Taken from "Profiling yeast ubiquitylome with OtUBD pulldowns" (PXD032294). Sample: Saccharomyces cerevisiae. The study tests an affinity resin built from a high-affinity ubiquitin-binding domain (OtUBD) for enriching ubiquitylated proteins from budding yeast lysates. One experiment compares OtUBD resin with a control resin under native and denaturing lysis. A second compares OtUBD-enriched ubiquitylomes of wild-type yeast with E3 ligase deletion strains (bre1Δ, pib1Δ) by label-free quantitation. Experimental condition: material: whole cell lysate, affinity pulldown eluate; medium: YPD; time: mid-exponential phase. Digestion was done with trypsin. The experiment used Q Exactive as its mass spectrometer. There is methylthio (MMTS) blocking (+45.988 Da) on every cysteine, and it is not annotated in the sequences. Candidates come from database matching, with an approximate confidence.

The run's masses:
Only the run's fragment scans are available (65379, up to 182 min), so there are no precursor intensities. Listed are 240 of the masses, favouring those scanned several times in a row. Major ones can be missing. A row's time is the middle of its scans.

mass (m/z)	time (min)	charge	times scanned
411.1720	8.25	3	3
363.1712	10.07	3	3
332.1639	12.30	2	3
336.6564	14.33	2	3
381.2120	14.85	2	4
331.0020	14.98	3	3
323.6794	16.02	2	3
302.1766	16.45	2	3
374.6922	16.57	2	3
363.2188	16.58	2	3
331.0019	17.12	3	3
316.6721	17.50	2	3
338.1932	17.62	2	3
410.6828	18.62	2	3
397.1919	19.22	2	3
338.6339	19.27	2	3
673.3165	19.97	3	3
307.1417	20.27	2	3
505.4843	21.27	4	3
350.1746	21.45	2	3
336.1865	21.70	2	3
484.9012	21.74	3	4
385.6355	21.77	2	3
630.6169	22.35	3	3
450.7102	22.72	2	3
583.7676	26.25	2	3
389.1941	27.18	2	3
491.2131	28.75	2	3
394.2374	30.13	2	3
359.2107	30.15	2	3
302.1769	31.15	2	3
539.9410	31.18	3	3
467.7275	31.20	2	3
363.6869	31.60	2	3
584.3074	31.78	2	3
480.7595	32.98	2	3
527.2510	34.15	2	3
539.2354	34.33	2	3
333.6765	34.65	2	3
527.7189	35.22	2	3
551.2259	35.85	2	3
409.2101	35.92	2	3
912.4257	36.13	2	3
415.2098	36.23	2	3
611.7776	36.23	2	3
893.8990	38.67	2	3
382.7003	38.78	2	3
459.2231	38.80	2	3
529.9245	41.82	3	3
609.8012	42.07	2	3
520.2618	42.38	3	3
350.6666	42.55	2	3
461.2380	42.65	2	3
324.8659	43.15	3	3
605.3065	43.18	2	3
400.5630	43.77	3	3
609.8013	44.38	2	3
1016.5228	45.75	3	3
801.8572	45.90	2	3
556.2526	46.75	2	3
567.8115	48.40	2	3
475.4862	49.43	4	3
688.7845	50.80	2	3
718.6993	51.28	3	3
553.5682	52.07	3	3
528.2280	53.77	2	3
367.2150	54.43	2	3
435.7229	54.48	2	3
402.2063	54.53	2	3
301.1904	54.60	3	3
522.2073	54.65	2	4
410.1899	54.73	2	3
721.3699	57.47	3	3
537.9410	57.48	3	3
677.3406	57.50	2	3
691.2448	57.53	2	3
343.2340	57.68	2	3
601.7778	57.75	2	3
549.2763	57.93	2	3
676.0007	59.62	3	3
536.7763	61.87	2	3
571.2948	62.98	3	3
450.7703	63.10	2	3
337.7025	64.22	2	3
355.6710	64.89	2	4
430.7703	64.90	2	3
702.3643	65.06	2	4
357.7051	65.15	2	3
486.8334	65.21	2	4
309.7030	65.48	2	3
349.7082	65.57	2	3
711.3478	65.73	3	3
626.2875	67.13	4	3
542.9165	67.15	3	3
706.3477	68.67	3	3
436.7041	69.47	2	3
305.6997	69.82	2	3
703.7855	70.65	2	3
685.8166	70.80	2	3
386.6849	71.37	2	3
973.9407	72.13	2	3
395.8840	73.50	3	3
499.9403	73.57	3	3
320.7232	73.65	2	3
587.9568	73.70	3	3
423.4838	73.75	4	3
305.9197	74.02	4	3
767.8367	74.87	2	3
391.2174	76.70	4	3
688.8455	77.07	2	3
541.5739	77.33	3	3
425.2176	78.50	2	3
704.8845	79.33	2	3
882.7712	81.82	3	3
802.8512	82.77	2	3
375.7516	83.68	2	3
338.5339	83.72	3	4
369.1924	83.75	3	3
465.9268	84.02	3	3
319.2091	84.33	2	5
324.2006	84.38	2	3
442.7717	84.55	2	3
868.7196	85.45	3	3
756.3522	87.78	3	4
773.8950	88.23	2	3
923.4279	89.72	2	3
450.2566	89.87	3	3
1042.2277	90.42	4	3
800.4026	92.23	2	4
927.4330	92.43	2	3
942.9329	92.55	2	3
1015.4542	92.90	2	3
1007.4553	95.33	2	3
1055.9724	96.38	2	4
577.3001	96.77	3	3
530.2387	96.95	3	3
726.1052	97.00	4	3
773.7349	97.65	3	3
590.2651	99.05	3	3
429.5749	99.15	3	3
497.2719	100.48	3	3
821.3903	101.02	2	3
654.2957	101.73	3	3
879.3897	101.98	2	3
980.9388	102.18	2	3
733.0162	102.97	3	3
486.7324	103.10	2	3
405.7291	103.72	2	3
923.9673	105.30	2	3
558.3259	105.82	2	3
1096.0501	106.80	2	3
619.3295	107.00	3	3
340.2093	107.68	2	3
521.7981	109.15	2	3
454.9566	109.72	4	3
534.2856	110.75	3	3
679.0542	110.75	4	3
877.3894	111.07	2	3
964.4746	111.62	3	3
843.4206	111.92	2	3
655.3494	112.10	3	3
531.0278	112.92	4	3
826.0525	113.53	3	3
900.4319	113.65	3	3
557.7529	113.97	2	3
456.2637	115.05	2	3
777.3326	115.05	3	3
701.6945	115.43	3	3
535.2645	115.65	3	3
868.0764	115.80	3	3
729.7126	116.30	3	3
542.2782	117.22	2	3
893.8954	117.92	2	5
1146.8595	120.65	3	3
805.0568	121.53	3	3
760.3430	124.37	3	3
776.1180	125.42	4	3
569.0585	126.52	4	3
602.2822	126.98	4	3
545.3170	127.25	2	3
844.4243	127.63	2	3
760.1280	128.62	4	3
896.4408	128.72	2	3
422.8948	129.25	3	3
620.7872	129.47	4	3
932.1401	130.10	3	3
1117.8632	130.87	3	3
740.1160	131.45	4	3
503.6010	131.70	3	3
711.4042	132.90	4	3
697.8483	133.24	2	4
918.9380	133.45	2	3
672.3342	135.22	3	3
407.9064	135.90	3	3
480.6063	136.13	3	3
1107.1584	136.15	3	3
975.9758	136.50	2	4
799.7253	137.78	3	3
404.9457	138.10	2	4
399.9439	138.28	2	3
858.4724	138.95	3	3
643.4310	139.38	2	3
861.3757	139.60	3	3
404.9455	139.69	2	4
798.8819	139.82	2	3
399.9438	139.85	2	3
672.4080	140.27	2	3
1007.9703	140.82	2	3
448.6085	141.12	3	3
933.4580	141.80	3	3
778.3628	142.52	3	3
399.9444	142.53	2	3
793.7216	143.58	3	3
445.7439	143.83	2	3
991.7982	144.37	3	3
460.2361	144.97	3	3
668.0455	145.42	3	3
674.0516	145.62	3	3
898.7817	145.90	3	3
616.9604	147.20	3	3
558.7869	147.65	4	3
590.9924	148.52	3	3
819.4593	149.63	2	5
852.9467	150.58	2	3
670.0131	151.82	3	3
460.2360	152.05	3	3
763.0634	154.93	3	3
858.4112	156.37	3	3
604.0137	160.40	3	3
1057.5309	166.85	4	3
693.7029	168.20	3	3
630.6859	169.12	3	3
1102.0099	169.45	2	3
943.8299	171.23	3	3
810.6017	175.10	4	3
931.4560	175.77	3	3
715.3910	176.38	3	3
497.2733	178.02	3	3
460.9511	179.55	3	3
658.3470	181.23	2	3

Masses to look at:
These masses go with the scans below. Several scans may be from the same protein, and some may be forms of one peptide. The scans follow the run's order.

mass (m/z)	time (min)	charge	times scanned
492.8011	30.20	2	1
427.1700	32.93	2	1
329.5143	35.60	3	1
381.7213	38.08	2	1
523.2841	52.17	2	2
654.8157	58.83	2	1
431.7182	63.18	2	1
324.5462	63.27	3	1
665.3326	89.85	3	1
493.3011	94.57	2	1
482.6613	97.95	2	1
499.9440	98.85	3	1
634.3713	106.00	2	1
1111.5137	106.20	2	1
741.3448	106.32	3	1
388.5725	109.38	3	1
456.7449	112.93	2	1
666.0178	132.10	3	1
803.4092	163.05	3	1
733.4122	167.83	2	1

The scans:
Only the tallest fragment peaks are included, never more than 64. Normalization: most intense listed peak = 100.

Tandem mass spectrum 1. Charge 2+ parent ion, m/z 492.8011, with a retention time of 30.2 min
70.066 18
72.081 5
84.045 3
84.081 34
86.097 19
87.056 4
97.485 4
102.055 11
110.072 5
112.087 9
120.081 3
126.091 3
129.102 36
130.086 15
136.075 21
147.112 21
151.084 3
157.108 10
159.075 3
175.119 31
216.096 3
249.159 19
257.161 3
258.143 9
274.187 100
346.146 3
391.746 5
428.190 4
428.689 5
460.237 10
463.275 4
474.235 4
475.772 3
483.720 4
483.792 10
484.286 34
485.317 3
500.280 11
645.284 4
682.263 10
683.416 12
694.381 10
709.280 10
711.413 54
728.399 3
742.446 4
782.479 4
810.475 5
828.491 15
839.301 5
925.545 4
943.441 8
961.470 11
What it could be:
1) RSLKPEVR (strong)
From: Large ribosomal subunit protein eL24A (RPL24A, P04449) (or a close relative)
Marked peaks:
- y2+, 274.187
- b6+, 711.413
- precursor-NH3++, 484.286
- immonium K-NH3, 84.081
- y1+, 175.119
- immonium L/I, 86.097
- immonium P, 70.066
- y7+, 828.491
- a6+, 683.416
- y4+, 500.280
- immonium E, 102.055
- y1-H2O+, 157.108
- b6-NH3+, 694.381
- precursor-H2O++, 483.792
- immonium R-NH3, 112.087
- immonium V, 72.081
- b7+, 810.475
- immonium E-H2O, 84.045
- b4+, 485.317
- y2-NH3+, 257.161

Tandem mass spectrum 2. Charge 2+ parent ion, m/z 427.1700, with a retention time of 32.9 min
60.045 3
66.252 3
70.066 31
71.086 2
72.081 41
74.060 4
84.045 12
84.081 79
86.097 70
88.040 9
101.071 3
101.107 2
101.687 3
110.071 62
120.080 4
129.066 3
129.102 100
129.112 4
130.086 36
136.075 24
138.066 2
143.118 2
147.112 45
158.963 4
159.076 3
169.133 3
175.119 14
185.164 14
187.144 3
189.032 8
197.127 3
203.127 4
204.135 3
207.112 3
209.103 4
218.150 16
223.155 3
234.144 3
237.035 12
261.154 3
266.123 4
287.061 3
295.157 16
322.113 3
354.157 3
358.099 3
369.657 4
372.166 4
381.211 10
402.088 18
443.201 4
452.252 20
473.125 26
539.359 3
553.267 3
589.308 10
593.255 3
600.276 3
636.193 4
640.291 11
What it could be:
1) DCHAYAK (very strong)
From: Presequence translocated-associated motor subunit PAM17, mitochondrial (PAM17, P36147)
Marked peaks:
- y1-H2O+, 129.102
- immonium K-NH3, 84.081
- immonium H, 110.071
- y1+, 147.112
- y1-NH3+, 130.086
- b4+, 473.125
- immonium Y, 136.075
- y4+, 452.252
- b3+, 402.088
- y5++, 295.157
- y2+, 218.150
- a2+, 237.035
- y5+, 589.308
- y3+, 381.211
- a1+, 88.040
- y6++, 369.657
- b5+, 636.193
- internal-HAYA, 443.201
- internal-HAY, 372.166
- internal-CHA, 358.099
- immonium K, 101.107

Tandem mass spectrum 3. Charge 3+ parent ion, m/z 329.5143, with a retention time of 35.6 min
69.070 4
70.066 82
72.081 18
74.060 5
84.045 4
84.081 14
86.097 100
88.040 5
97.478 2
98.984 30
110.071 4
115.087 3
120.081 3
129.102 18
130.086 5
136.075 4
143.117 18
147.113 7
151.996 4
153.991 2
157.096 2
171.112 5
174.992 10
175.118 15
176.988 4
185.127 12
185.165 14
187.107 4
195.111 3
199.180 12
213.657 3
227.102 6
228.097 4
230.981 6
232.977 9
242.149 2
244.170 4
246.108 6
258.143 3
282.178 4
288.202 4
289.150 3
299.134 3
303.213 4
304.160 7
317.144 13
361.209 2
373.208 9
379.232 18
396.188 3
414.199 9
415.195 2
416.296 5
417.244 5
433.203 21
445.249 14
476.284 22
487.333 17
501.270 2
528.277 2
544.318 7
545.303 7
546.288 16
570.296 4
What it could be:
1) QVDVQLER (strong)
From: Cohesin subunit SCC3 (IRR1, P40541)
Marked peaks:
- immonium L/I, 86.097
- immonium V, 72.081
- y1+, 175.118
- y2+, 304.160
- y4+, 545.303
- y3+, 417.244
- immonium D, 88.040
- immonium E-H2O, 84.045
- y4-NH3+, 528.277

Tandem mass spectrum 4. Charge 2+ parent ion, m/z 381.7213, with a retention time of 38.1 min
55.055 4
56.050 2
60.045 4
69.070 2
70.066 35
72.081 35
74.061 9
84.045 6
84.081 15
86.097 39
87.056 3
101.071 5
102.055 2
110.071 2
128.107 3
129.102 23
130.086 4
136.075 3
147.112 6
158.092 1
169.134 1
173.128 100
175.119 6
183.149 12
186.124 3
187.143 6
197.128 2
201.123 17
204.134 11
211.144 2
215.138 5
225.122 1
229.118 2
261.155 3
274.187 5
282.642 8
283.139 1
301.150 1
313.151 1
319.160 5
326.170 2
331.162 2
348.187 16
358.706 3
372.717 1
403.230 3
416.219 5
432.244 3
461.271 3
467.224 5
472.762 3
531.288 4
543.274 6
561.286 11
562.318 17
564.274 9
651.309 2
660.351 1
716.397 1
What it could be:
1) SITISNK (moderate)
From: Glutamate synthase [NADH] (GLT1, Q12680), if the peptide is right
Marked peaks:
- a2+, 173.128
- immonium L/I, 86.097
- y1-H2O+, 129.102
- y5+, 562.318
- b2+, 201.123
- y3+, 348.187
- immonium K-NH3, 84.081
- immonium T, 74.061
- y1+, 147.112
- internal-IT-CO, 187.143
- internal-IT, 215.138
- a1+, 60.045
- y1-NH3+, 130.086
- y2+, 261.155
- y4+, 461.271
- immonium N, 87.056
- internal-IT-H2O, 197.128
- y3-NH3+, 331.162
- precursor-H2O++, 372.717
Apparently also in the isolation window: TVELDGK, charge 2, m/z 381.21; its peaks: y2+ 204.134, y3+ 319.160, y4+ 432.244, y5+ 561.286, y6+ 660.351

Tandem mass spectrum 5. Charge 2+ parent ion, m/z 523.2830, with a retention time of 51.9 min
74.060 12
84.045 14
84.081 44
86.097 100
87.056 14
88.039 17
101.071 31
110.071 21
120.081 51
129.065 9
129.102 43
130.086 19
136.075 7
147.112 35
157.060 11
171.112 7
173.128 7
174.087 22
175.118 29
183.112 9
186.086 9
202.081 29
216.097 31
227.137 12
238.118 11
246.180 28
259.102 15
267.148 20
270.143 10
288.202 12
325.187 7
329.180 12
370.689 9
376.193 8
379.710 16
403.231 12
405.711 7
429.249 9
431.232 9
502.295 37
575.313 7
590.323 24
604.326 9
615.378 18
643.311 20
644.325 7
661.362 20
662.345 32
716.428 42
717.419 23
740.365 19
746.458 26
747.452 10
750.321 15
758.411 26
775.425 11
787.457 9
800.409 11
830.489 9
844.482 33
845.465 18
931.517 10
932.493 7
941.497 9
What it could be:
1) NSGATIVVER (very strong)
From: Glutamate synthase [NADH] (GLT1, Q12680)
Marked peaks:
- immonium L/I, 86.097
- y6+, 716.428
- y4+, 502.295
- y8+, 844.482
- internal-SGA, 216.097
- y1+, 175.118
- b2+, 202.081
- a2+, 174.087
- y5+, 615.378
- b3+, 259.102
- immonium E-H2O, 84.045
- a1+, 87.056
- y3+, 403.231
- immonium T, 74.060
- y9+, 931.517
- y7+, 787.457
Apparently also in the isolation window: LSSPATLNSR, charge 2, m/z 523.29; its peaks: y3+ 376.193, y5+ 590.323, y6+ 661.362, y7+ 758.411

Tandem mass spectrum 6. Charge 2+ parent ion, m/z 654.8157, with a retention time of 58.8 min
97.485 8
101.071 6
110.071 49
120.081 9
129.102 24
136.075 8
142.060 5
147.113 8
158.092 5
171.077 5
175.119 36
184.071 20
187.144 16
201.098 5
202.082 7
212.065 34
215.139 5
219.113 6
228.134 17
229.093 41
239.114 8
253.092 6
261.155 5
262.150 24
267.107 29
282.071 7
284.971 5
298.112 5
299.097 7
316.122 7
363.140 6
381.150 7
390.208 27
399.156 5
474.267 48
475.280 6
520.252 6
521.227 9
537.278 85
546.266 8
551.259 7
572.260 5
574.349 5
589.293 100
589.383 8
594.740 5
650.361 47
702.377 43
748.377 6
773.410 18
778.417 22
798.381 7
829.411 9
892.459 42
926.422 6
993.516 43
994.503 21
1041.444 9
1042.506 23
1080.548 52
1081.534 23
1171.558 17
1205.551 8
What it could be:
1) NNSTNQIFQSR (very strong)
From: Mediator of RNA polymerase II transcription subunit 16 (SIN4, P32259)
Marked peaks:
- y4+, 537.278
- y9+, 1080.548
- y5+, 650.361
- y8+, 993.516
- y7+, 892.459
- b2+, 229.093
- y1+, 175.119
- b2-NH3+, 212.065
- y3+, 390.208
- y2+, 262.150
- y6+, 778.417
- internal-NS-H2O, 184.071
- immonium F, 120.081
- b3-NH3+, 299.097
- internal-NS, 202.082
- b3+, 316.122
- y4-NH3+, 520.252
- immonium Q, 101.071
- a2+, 201.098
- b4-H2O+, 399.156
- b3-H2O+, 298.112
- y1-NH3+, 158.092

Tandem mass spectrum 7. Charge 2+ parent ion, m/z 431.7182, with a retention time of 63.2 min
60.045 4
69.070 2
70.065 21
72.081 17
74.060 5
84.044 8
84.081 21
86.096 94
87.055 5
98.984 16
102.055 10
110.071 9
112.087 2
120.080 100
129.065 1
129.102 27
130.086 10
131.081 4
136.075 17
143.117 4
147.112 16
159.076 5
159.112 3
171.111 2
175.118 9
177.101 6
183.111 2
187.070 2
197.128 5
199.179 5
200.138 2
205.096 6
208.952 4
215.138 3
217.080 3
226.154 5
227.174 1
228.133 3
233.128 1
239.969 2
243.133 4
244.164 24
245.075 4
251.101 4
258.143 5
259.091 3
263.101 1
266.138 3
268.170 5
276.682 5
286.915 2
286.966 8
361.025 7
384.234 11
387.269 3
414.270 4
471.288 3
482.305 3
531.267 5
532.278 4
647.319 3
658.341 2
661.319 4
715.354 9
What it could be:
1) FGEDGLPK (very strong)
From: Glutamate synthase [NADH] (GLT1, Q12680)
Marked peaks:
- immonium F, 120.080
- immonium L/I, 86.096
- y1-H2O+, 129.102
- y2+, 244.164
- immonium P, 70.065
- immonium K-NH3, 84.081
- y1+, 147.112
- y1-NH3+, 130.086
- immonium E, 102.055
- y7+, 715.354
- immonium E-H2O, 84.044
- a2+, 177.101
- b2+, 205.096
- y2-H2O+, 226.154
- internal-GE-CO, 159.076
- internal-ED, 245.075
- internal-GL-CO, 143.117
- y4+, 414.270
- internal-ED-CO, 217.080
- internal-GL, 171.111
- internal-GE, 187.070
- y6+, 658.341

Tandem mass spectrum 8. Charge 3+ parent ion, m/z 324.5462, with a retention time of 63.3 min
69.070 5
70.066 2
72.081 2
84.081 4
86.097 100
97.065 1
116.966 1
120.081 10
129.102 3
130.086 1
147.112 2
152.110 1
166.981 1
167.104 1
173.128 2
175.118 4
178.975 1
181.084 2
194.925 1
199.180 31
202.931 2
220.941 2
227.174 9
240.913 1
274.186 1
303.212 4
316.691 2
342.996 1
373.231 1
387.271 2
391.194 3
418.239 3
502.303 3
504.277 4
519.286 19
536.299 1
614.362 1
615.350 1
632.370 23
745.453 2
What it could be:
1) ILIITDRK (very strong)
From: Glutamate synthase [NADH] (GLT1, Q12680)
Marked peaks:
- immonium L/I, 86.097
- a2+, 199.180
- y5+, 632.370
- y4+, 519.286
- b2+, 227.174
- y2+, 303.212
- immonium K-NH3, 84.081
- y3+, 418.239
- y1-H2O+, 129.102
- y1+, 147.112
- y5++, 316.691
- y6+, 745.453
- y5-H2O+, 614.362
- y6++, 373.231
- y1-NH3+, 130.086
- y2++, 152.110

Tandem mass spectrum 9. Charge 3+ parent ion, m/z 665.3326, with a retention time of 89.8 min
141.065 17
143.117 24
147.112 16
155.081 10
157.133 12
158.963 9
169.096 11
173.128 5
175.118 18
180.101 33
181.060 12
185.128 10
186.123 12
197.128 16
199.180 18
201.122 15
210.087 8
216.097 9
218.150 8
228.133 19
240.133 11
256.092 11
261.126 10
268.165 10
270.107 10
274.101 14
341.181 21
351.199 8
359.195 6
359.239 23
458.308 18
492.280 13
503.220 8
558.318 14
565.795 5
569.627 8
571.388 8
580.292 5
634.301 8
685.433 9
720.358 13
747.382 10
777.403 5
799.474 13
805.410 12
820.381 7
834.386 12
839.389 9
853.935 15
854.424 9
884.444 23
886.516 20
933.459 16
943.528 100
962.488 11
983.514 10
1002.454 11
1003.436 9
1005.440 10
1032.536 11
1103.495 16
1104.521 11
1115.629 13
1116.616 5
What it could be:
1) GTEPGLAQDAAVHIDETAAK (strong)
From: Serine/arginine (SR)-type shuttling mRNA binding protein GBP2 (GBP2, P25555)
Marked peaks:
- y8+, 884.444
- b2-H2O+, 141.065
- y1+, 147.112
- y2-NH3+, 201.122
- y17++, 853.935
- y14++, 720.358
- y16++, 805.410
- y7+, 747.382
- b3-H2O+, 270.107
- y9+, 983.514
- y2+, 218.150
- y6+, 634.301
- y17+++, 569.627
Apparently also in the isolation window: ESGIGSNNLVAIR, charge 2, m/z 665.36; its peaks: y1+ 175.118, b3+ 274.101, y3+ 359.239, y4+ 458.308, y5+ 571.388, y6+ 685.433, y7+ 799.474, y9+ 943.528

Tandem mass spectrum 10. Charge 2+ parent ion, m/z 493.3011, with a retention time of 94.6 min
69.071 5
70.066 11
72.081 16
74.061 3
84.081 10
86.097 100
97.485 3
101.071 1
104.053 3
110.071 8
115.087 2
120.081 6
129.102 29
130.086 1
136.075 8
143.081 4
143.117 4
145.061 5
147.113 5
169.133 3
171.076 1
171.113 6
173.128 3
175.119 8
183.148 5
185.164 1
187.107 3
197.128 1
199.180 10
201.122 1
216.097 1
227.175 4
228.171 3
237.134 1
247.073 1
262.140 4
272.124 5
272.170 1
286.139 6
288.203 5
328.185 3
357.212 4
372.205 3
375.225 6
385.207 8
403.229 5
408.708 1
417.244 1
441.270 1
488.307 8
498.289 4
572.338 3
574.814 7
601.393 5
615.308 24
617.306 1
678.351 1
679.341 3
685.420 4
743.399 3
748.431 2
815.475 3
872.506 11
What it could be:
1) IGDVIIIDK (very strong)
From: ER-retained PMA1-suppressing protein 1 (EPS1, P40557)
Marked peaks:
- immonium L/I, 86.097
- y1-H2O+, 129.102
- immonium V, 72.081
- y8+, 872.506
- internal-II-CO, 199.180
- immonium K-NH3, 84.081
- b4+, 385.207
- y4+, 488.307
- b3+, 286.139
- b2+, 171.113
- y3+, 375.225
- y1+, 147.113
- y5+, 601.393
- internal-GDV, 272.124
- internal-II, 227.175
- y3-H2O+, 357.212
- a2+, 143.117
- y2+, 262.140
- b5+, 498.289
- y7+, 815.475
- internal-DVI, 328.185
- internal-DVII, 441.270
- y1-NH3+, 130.086

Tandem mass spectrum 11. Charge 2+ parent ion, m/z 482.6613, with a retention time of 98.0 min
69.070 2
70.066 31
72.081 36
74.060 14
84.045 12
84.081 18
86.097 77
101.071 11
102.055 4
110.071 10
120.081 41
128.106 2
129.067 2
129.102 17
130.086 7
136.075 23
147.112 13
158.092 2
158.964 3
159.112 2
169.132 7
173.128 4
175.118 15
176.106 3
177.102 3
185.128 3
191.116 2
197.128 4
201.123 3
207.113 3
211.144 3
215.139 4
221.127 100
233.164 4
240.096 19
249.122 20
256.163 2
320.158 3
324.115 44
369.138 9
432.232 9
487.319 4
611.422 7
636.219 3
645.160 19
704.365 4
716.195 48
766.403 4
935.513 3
What it could be:
1) TFACGDCR (strong)
From: Glutamate synthase [NADH] (GLT1, Q12680)
Marked peaks:
- a2+, 221.127
- y6+, 716.195
- y2+, 324.115
- immonium F, 120.081
- b2+, 249.122
- y5+, 645.160
- y1+, 175.118
- a1+, 74.060
- b3+, 320.158
- y1-NH3+, 158.092

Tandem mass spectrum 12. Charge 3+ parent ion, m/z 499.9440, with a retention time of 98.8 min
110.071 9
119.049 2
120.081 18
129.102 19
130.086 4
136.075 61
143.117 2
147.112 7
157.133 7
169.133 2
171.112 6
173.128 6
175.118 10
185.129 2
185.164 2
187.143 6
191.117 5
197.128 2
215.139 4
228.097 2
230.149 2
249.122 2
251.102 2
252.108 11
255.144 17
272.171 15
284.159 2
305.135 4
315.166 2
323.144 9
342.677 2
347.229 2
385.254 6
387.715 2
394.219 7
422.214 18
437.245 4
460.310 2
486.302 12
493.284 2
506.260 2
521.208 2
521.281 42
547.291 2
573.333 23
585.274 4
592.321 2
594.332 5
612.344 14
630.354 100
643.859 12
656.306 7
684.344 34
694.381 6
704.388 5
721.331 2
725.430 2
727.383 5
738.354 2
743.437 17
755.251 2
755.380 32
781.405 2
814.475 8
What it could be:
1) HNAVVYAIGSTIPR (very strong)
From: Glutamate synthase [NADH] (GLT1, Q12680)
Marked peaks:
- y6+, 630.354
- immonium Y, 136.075
- b5+, 521.281
- b6+, 684.344
- b7+, 755.380
- y5+, 573.333
- b4+, 422.214
- y7+, 743.437
- y2-NH3+, 255.144
- y2+, 272.171
- y6-H2O+, 612.344
- y4+, 486.302
- b2+, 252.108
- y1+, 175.118
- immonium H, 110.071
- b3+, 323.144
- y8+, 814.475
- internal-AI-CO, 157.133
- a4+, 394.219
- y3+, 385.254
- internal-AV, 171.112
- internal-TI-CO, 187.143
- a7+, 727.383
- b3-H2O+, 305.135
- internal-TI, 215.139
- internal-AV-CO, 143.117
- b7-NH3+, 738.354
- internal-AI, 185.129
- internal-TI-H2O, 197.128
- a5+, 493.284
- y7-H2O+, 725.430
- b6++, 342.677

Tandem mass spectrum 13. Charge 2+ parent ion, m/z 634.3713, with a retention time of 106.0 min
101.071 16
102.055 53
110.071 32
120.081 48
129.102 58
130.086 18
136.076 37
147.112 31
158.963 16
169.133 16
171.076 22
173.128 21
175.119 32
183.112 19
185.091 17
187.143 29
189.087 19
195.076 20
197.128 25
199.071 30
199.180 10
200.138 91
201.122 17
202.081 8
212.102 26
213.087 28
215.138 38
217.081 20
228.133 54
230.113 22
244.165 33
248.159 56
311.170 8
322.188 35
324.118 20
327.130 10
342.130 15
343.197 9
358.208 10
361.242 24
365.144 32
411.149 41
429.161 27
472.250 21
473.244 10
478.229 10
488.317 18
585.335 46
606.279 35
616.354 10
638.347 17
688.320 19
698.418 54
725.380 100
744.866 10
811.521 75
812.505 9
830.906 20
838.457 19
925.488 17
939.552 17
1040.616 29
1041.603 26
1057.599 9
What it could be:
1) NLTQLIINNPK (very strong)
From: Ribonuclease P protein component, mitochondrial (RPM2, Q02773)
Marked peaks:
- a2+, 200.138
- y1-H2O+, 129.102
- b2+, 228.133
- y6+, 698.418
- y5+, 585.335
- y2+, 244.165
- y1+, 147.112
- y9+, 1040.616
- y4+, 472.250
- y1-NH3+, 130.086
- y8+, 939.552
- immonium Q, 101.071
- y3+, 358.208
- internal-LTQ, 343.197
- b3-H2O+, 311.170

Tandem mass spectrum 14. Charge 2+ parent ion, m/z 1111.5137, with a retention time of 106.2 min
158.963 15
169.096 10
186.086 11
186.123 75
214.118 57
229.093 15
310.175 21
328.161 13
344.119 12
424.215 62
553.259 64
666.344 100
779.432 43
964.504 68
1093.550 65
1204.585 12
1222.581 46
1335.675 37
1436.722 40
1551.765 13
What it could be:
1) NVNNDNDTLEEGQILENYK (very strong)
From: Glutamate synthase [NADH] (GLT1, Q12680)
Marked peaks:
- y5+, 666.344
- a2+, 186.123
- y8+, 964.504
- y9+, 1093.550
- y4+, 553.259
- y3+, 424.215
- b2+, 214.118
- y10+, 1222.581
- y6+, 779.432
- y12+, 1436.722
- y11+, 1335.675
- y2+, 310.175
- internal-NN, 229.093
- y13+, 1551.765
- b3+, 328.161
- y10-H2O+, 1204.585
- internal-NND, 344.119
- internal-GQ, 186.086

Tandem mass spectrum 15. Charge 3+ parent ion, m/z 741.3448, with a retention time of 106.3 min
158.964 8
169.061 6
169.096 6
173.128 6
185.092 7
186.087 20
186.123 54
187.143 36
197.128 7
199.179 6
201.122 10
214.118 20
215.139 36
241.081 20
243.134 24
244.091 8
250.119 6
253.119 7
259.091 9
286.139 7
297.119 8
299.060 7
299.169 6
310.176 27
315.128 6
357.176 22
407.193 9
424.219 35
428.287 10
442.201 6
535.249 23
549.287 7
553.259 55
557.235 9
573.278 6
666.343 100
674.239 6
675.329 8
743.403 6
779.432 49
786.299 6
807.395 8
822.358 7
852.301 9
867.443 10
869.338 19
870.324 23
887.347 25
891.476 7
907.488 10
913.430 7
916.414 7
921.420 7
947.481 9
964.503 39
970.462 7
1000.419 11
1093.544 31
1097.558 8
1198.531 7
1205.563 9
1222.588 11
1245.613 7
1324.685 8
Same neutral mass as scan 14, at another charge and at about the same time. The peaks in common include that scan's y2+, y3+, y4+, y5+, y6+, y8+, y9+ and y10+.
What it could be:
1) NVNNDNDTLEEGQILENYK (very strong)
From: Glutamate synthase [NADH] (GLT1, Q12680)
Marked peaks:
- y5+, 666.343
- y4+, 553.259
- a2+, 186.123
- y6+, 779.432
- y8+, 964.503
- internal-TL-CO, 187.143
- internal-TL, 215.139
- y3+, 424.219
- y9+, 1093.544
- y2+, 310.176
- b8+, 887.347
- internal-LE, 243.134
- y4-H2O+, 535.249
- b8-NH3+, 870.324
- internal-LEN, 357.176
- b2+, 214.118
- internal-EE-H2O, 241.081
- internal-GQ, 186.087
- b8-H2O+, 869.338
- b9+, 1000.419
- y10+, 1222.588
- y7+, 907.488
- internal-EE, 259.091
- y8-NH3+, 947.481
- y3-NH3+, 407.193
- b5+, 557.235
- y10-NH3+, 1205.563
- internal-EGQ-H2O, 297.119
- internal-EN, 244.091
- internal-TL-H2O, 197.128
- b7+, 786.299
- internal-GQI, 299.169
- b4+, 442.201
- internal-EGQ, 315.128

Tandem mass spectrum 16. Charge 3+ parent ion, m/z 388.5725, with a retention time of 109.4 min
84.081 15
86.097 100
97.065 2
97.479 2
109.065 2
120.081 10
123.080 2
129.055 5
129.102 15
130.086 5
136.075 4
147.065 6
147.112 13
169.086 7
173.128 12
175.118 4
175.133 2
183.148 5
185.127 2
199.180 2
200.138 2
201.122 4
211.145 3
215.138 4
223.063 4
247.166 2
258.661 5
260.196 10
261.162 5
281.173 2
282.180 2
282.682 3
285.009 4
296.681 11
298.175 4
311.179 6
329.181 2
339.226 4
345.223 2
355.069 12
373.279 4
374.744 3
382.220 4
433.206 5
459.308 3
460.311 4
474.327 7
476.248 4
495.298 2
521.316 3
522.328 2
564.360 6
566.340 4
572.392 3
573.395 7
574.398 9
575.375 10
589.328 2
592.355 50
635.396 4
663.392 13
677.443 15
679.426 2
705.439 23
What it could be:
1) AKEFITTLLK (very strong)
From: Mediator of RNA polymerase II transcription subunit 16 (SIN4, P32259)
Marked peaks:
- immonium L/I, 86.097
- immonium K-NH3, 84.081
- y1-H2O+, 129.102
- y1+, 147.112
- immonium F, 120.081
- y5+, 575.375
- y2+, 260.196
- y4+, 474.327
- y1-NH3+, 130.086
- b4+, 476.248
- y3+, 373.279
- b2+, 200.138
- b5+, 589.328
- b3+, 329.181

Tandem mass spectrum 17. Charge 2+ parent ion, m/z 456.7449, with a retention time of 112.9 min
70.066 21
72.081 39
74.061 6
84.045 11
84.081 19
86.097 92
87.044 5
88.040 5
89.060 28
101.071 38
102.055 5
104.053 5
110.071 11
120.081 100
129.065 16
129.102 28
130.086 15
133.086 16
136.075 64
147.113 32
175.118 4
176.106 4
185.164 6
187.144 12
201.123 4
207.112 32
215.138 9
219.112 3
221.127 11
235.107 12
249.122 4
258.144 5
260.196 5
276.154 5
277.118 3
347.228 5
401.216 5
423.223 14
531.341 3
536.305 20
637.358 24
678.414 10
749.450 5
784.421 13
What it could be:
1) GAFTLFEK (very strong)
From: Ribonuclease P protein component, mitochondrial (RPM2, Q02773)
Marked peaks:
- immonium F, 120.081
- immonium L/I, 86.097
- a2+, 101.071
- y1+, 147.113
- y1-H2O+, 129.102
- y5+, 637.358
- y4+, 536.305
- immonium K-NH3, 84.081
- b2+, 129.065
- y1-NH3+, 130.086
- y3+, 423.223
- y6+, 784.421
- internal-TL-CO, 187.144
- internal-FT-CO, 221.127
- immonium E-H2O, 84.045
- internal-TL, 215.138
- immonium T, 74.061
- immonium E, 102.055
- y2-H2O+, 258.144
- y2+, 276.154
- internal-FT, 249.122
- internal-FE, 277.118
- internal-AF, 219.112

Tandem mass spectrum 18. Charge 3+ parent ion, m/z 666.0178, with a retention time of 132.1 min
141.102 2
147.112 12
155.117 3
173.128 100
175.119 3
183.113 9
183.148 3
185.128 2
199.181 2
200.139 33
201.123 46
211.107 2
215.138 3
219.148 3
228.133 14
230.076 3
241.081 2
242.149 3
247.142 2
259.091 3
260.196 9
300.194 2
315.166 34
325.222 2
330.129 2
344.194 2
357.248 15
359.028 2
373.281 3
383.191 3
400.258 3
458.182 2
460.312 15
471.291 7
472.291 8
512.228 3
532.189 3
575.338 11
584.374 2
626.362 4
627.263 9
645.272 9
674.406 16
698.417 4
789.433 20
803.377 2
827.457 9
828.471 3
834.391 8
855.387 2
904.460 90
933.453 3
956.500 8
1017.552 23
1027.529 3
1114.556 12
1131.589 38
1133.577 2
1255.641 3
What it could be:
1) KPVFPGIDDAEENLNPLK (strong)
From: Chromatin structure-remodeling complex subunit RSC7 (NPL6, P32832)
Marked peaks:
- y3+, 357.248
- b4-NH3++, 228.133
- y1+, 147.112
- y2+, 260.196
- y7+, 827.457
- b4+, 472.291
- y8+, 956.500
- y4+, 471.291
- y6+, 698.417
- b6+, 626.362
- y9+, 1027.529
- y5+, 584.374
- b3+, 325.222

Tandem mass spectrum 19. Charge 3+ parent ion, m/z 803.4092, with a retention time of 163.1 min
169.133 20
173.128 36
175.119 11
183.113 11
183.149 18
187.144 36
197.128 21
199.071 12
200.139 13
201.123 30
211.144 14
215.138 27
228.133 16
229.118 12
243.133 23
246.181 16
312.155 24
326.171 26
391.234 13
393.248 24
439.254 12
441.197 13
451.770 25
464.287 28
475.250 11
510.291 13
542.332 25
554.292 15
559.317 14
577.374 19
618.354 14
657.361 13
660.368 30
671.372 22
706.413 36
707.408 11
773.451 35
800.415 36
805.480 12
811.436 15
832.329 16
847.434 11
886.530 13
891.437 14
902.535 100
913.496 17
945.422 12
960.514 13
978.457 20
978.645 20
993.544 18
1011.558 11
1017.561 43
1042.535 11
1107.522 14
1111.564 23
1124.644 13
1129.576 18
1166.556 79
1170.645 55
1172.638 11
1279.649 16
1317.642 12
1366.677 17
What it could be:
1) INKDTVELESLCDPVEIAFVK (very strong)
From: Glutamate synthase [NADH] (GLT1, Q12680)
Marked peaks:
- y8+, 902.535
- y10+, 1166.556
- y9+, 1017.561
- b7+, 800.415
- y6+, 706.413
- internal-TV-CO, 173.128
- internal-TV, 201.123
- y4+, 464.287
- internal-EL-CO, 215.138
- internal-PVE, 326.171
- y8++, 451.770
- internal-DPV, 312.155
- y3+, 393.248
- internal-EL, 243.133
- b10-H2O+, 1111.564
- b6+, 671.372
- y3++, 197.128
- y5+, 577.374
- b10+, 1129.576
- b8+, 913.496
- y12+, 1366.677
- b2+, 228.133
- y2+, 246.181
- y11+, 1279.649
- b5-H2O+, 554.292
- internal-PVEIA, 510.291
- internal-DPVE, 441.197
- internal-PVEIAF, 657.361
- a2+, 200.139
- internal-VE, 229.118
- y7+, 805.480
- internal-PVEI, 439.254
- b9+, 1042.535
- internal-TV-H2O, 183.113

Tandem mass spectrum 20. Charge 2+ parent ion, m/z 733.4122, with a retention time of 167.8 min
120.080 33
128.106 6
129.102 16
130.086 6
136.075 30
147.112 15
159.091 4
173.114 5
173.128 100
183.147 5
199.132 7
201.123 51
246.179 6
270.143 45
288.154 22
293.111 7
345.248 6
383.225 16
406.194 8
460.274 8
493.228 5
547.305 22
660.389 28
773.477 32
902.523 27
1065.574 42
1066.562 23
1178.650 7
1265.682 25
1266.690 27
What it could be:
1) SISLYELLSDVVK (very strong)
From: Serine/threonine-protein phosphatase 4 regulatory subunit 2 (PSY4, P38193)
Marked peaks:
- a2+, 173.128
- b2+, 201.123
- b3-H2O+, 270.143
- y9+, 1065.574
- y7+, 773.477
- immonium Y, 136.075
- y6+, 660.389
- y8+, 902.523
- y11+ isotope, 1266.690
- y11+, 1265.682
- y5+, 547.305
- b3+, 288.154
- b4-H2O+, 383.225
- y1-H2O+, 129.102
- y1+, 147.112
- internal-LYE, 406.194
- y4+, 460.274
- internal-YE, 293.111
- y10+, 1178.650
- y3+, 345.248
- y1-NH3+, 130.086
- y2+, 246.179
- internal-SLYE, 493.228

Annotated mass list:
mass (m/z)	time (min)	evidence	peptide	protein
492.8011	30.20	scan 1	RSLKPEVR	RPL24A (or a close relative)
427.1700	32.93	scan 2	DCHAYAK	PAM17
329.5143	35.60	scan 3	QVDVQLER	IRR1
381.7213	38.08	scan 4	SITISNK (uncertain)	GLT1, if the peptide is right
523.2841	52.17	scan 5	NSGATIVVER	GLT1
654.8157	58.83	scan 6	NNSTNQIFQSR	SIN4
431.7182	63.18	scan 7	FGEDGLPK	GLT1
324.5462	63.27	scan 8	ILIITDRK	GLT1
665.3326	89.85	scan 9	GTEPGLAQDAAVHIDETAAK	GBP2
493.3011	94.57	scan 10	IGDVIIIDK	EPS1
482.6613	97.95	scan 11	TFACGDCR	GLT1
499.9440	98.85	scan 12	HNAVVYAIGSTIPR	GLT1
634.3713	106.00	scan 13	NLTQLIINNPK	RPM2
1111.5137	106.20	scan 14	NVNNDNDTLEEGQILENYK	GLT1
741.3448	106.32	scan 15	NVNNDNDTLEEGQILENYK	GLT1
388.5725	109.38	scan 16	AKEFITTLLK	SIN4
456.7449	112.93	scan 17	GAFTLFEK	RPM2
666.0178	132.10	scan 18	KPVFPGIDDAEENLNPLK	NPL6
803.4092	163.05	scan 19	INKDTVELESLCDPVEIAFVK	GLT1
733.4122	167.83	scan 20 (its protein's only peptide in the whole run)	SISLYELLSDVVK	PSY4 (rests on one peptide)

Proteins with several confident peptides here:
- Scans 5, 7, 8, 11, 12, 14, 15 and 19: 7 peptides of Glutamate synthase [NADH] (GLT1, Q12680). These scans cover residues 672-679, 755-773, 1339-1346, 1435-1444, 1493-1513, 1868-1881 and 2086-2093 of its 2145 residues. Scan 4 may belong here too.
- Scans 6 and 16: 2 peptides of Mediator of RNA polymerase II transcription subunit 16 (SIN4, P32259). These scans cover residues 413-423 and 588-597 of its 974 residues.
- Scans 13 and 17: 2 peptides of Ribonuclease P protein component, mitochondrial (RPM2, Q02773). These scans cover residues 836-846 and 972-979 of its 1202 residues.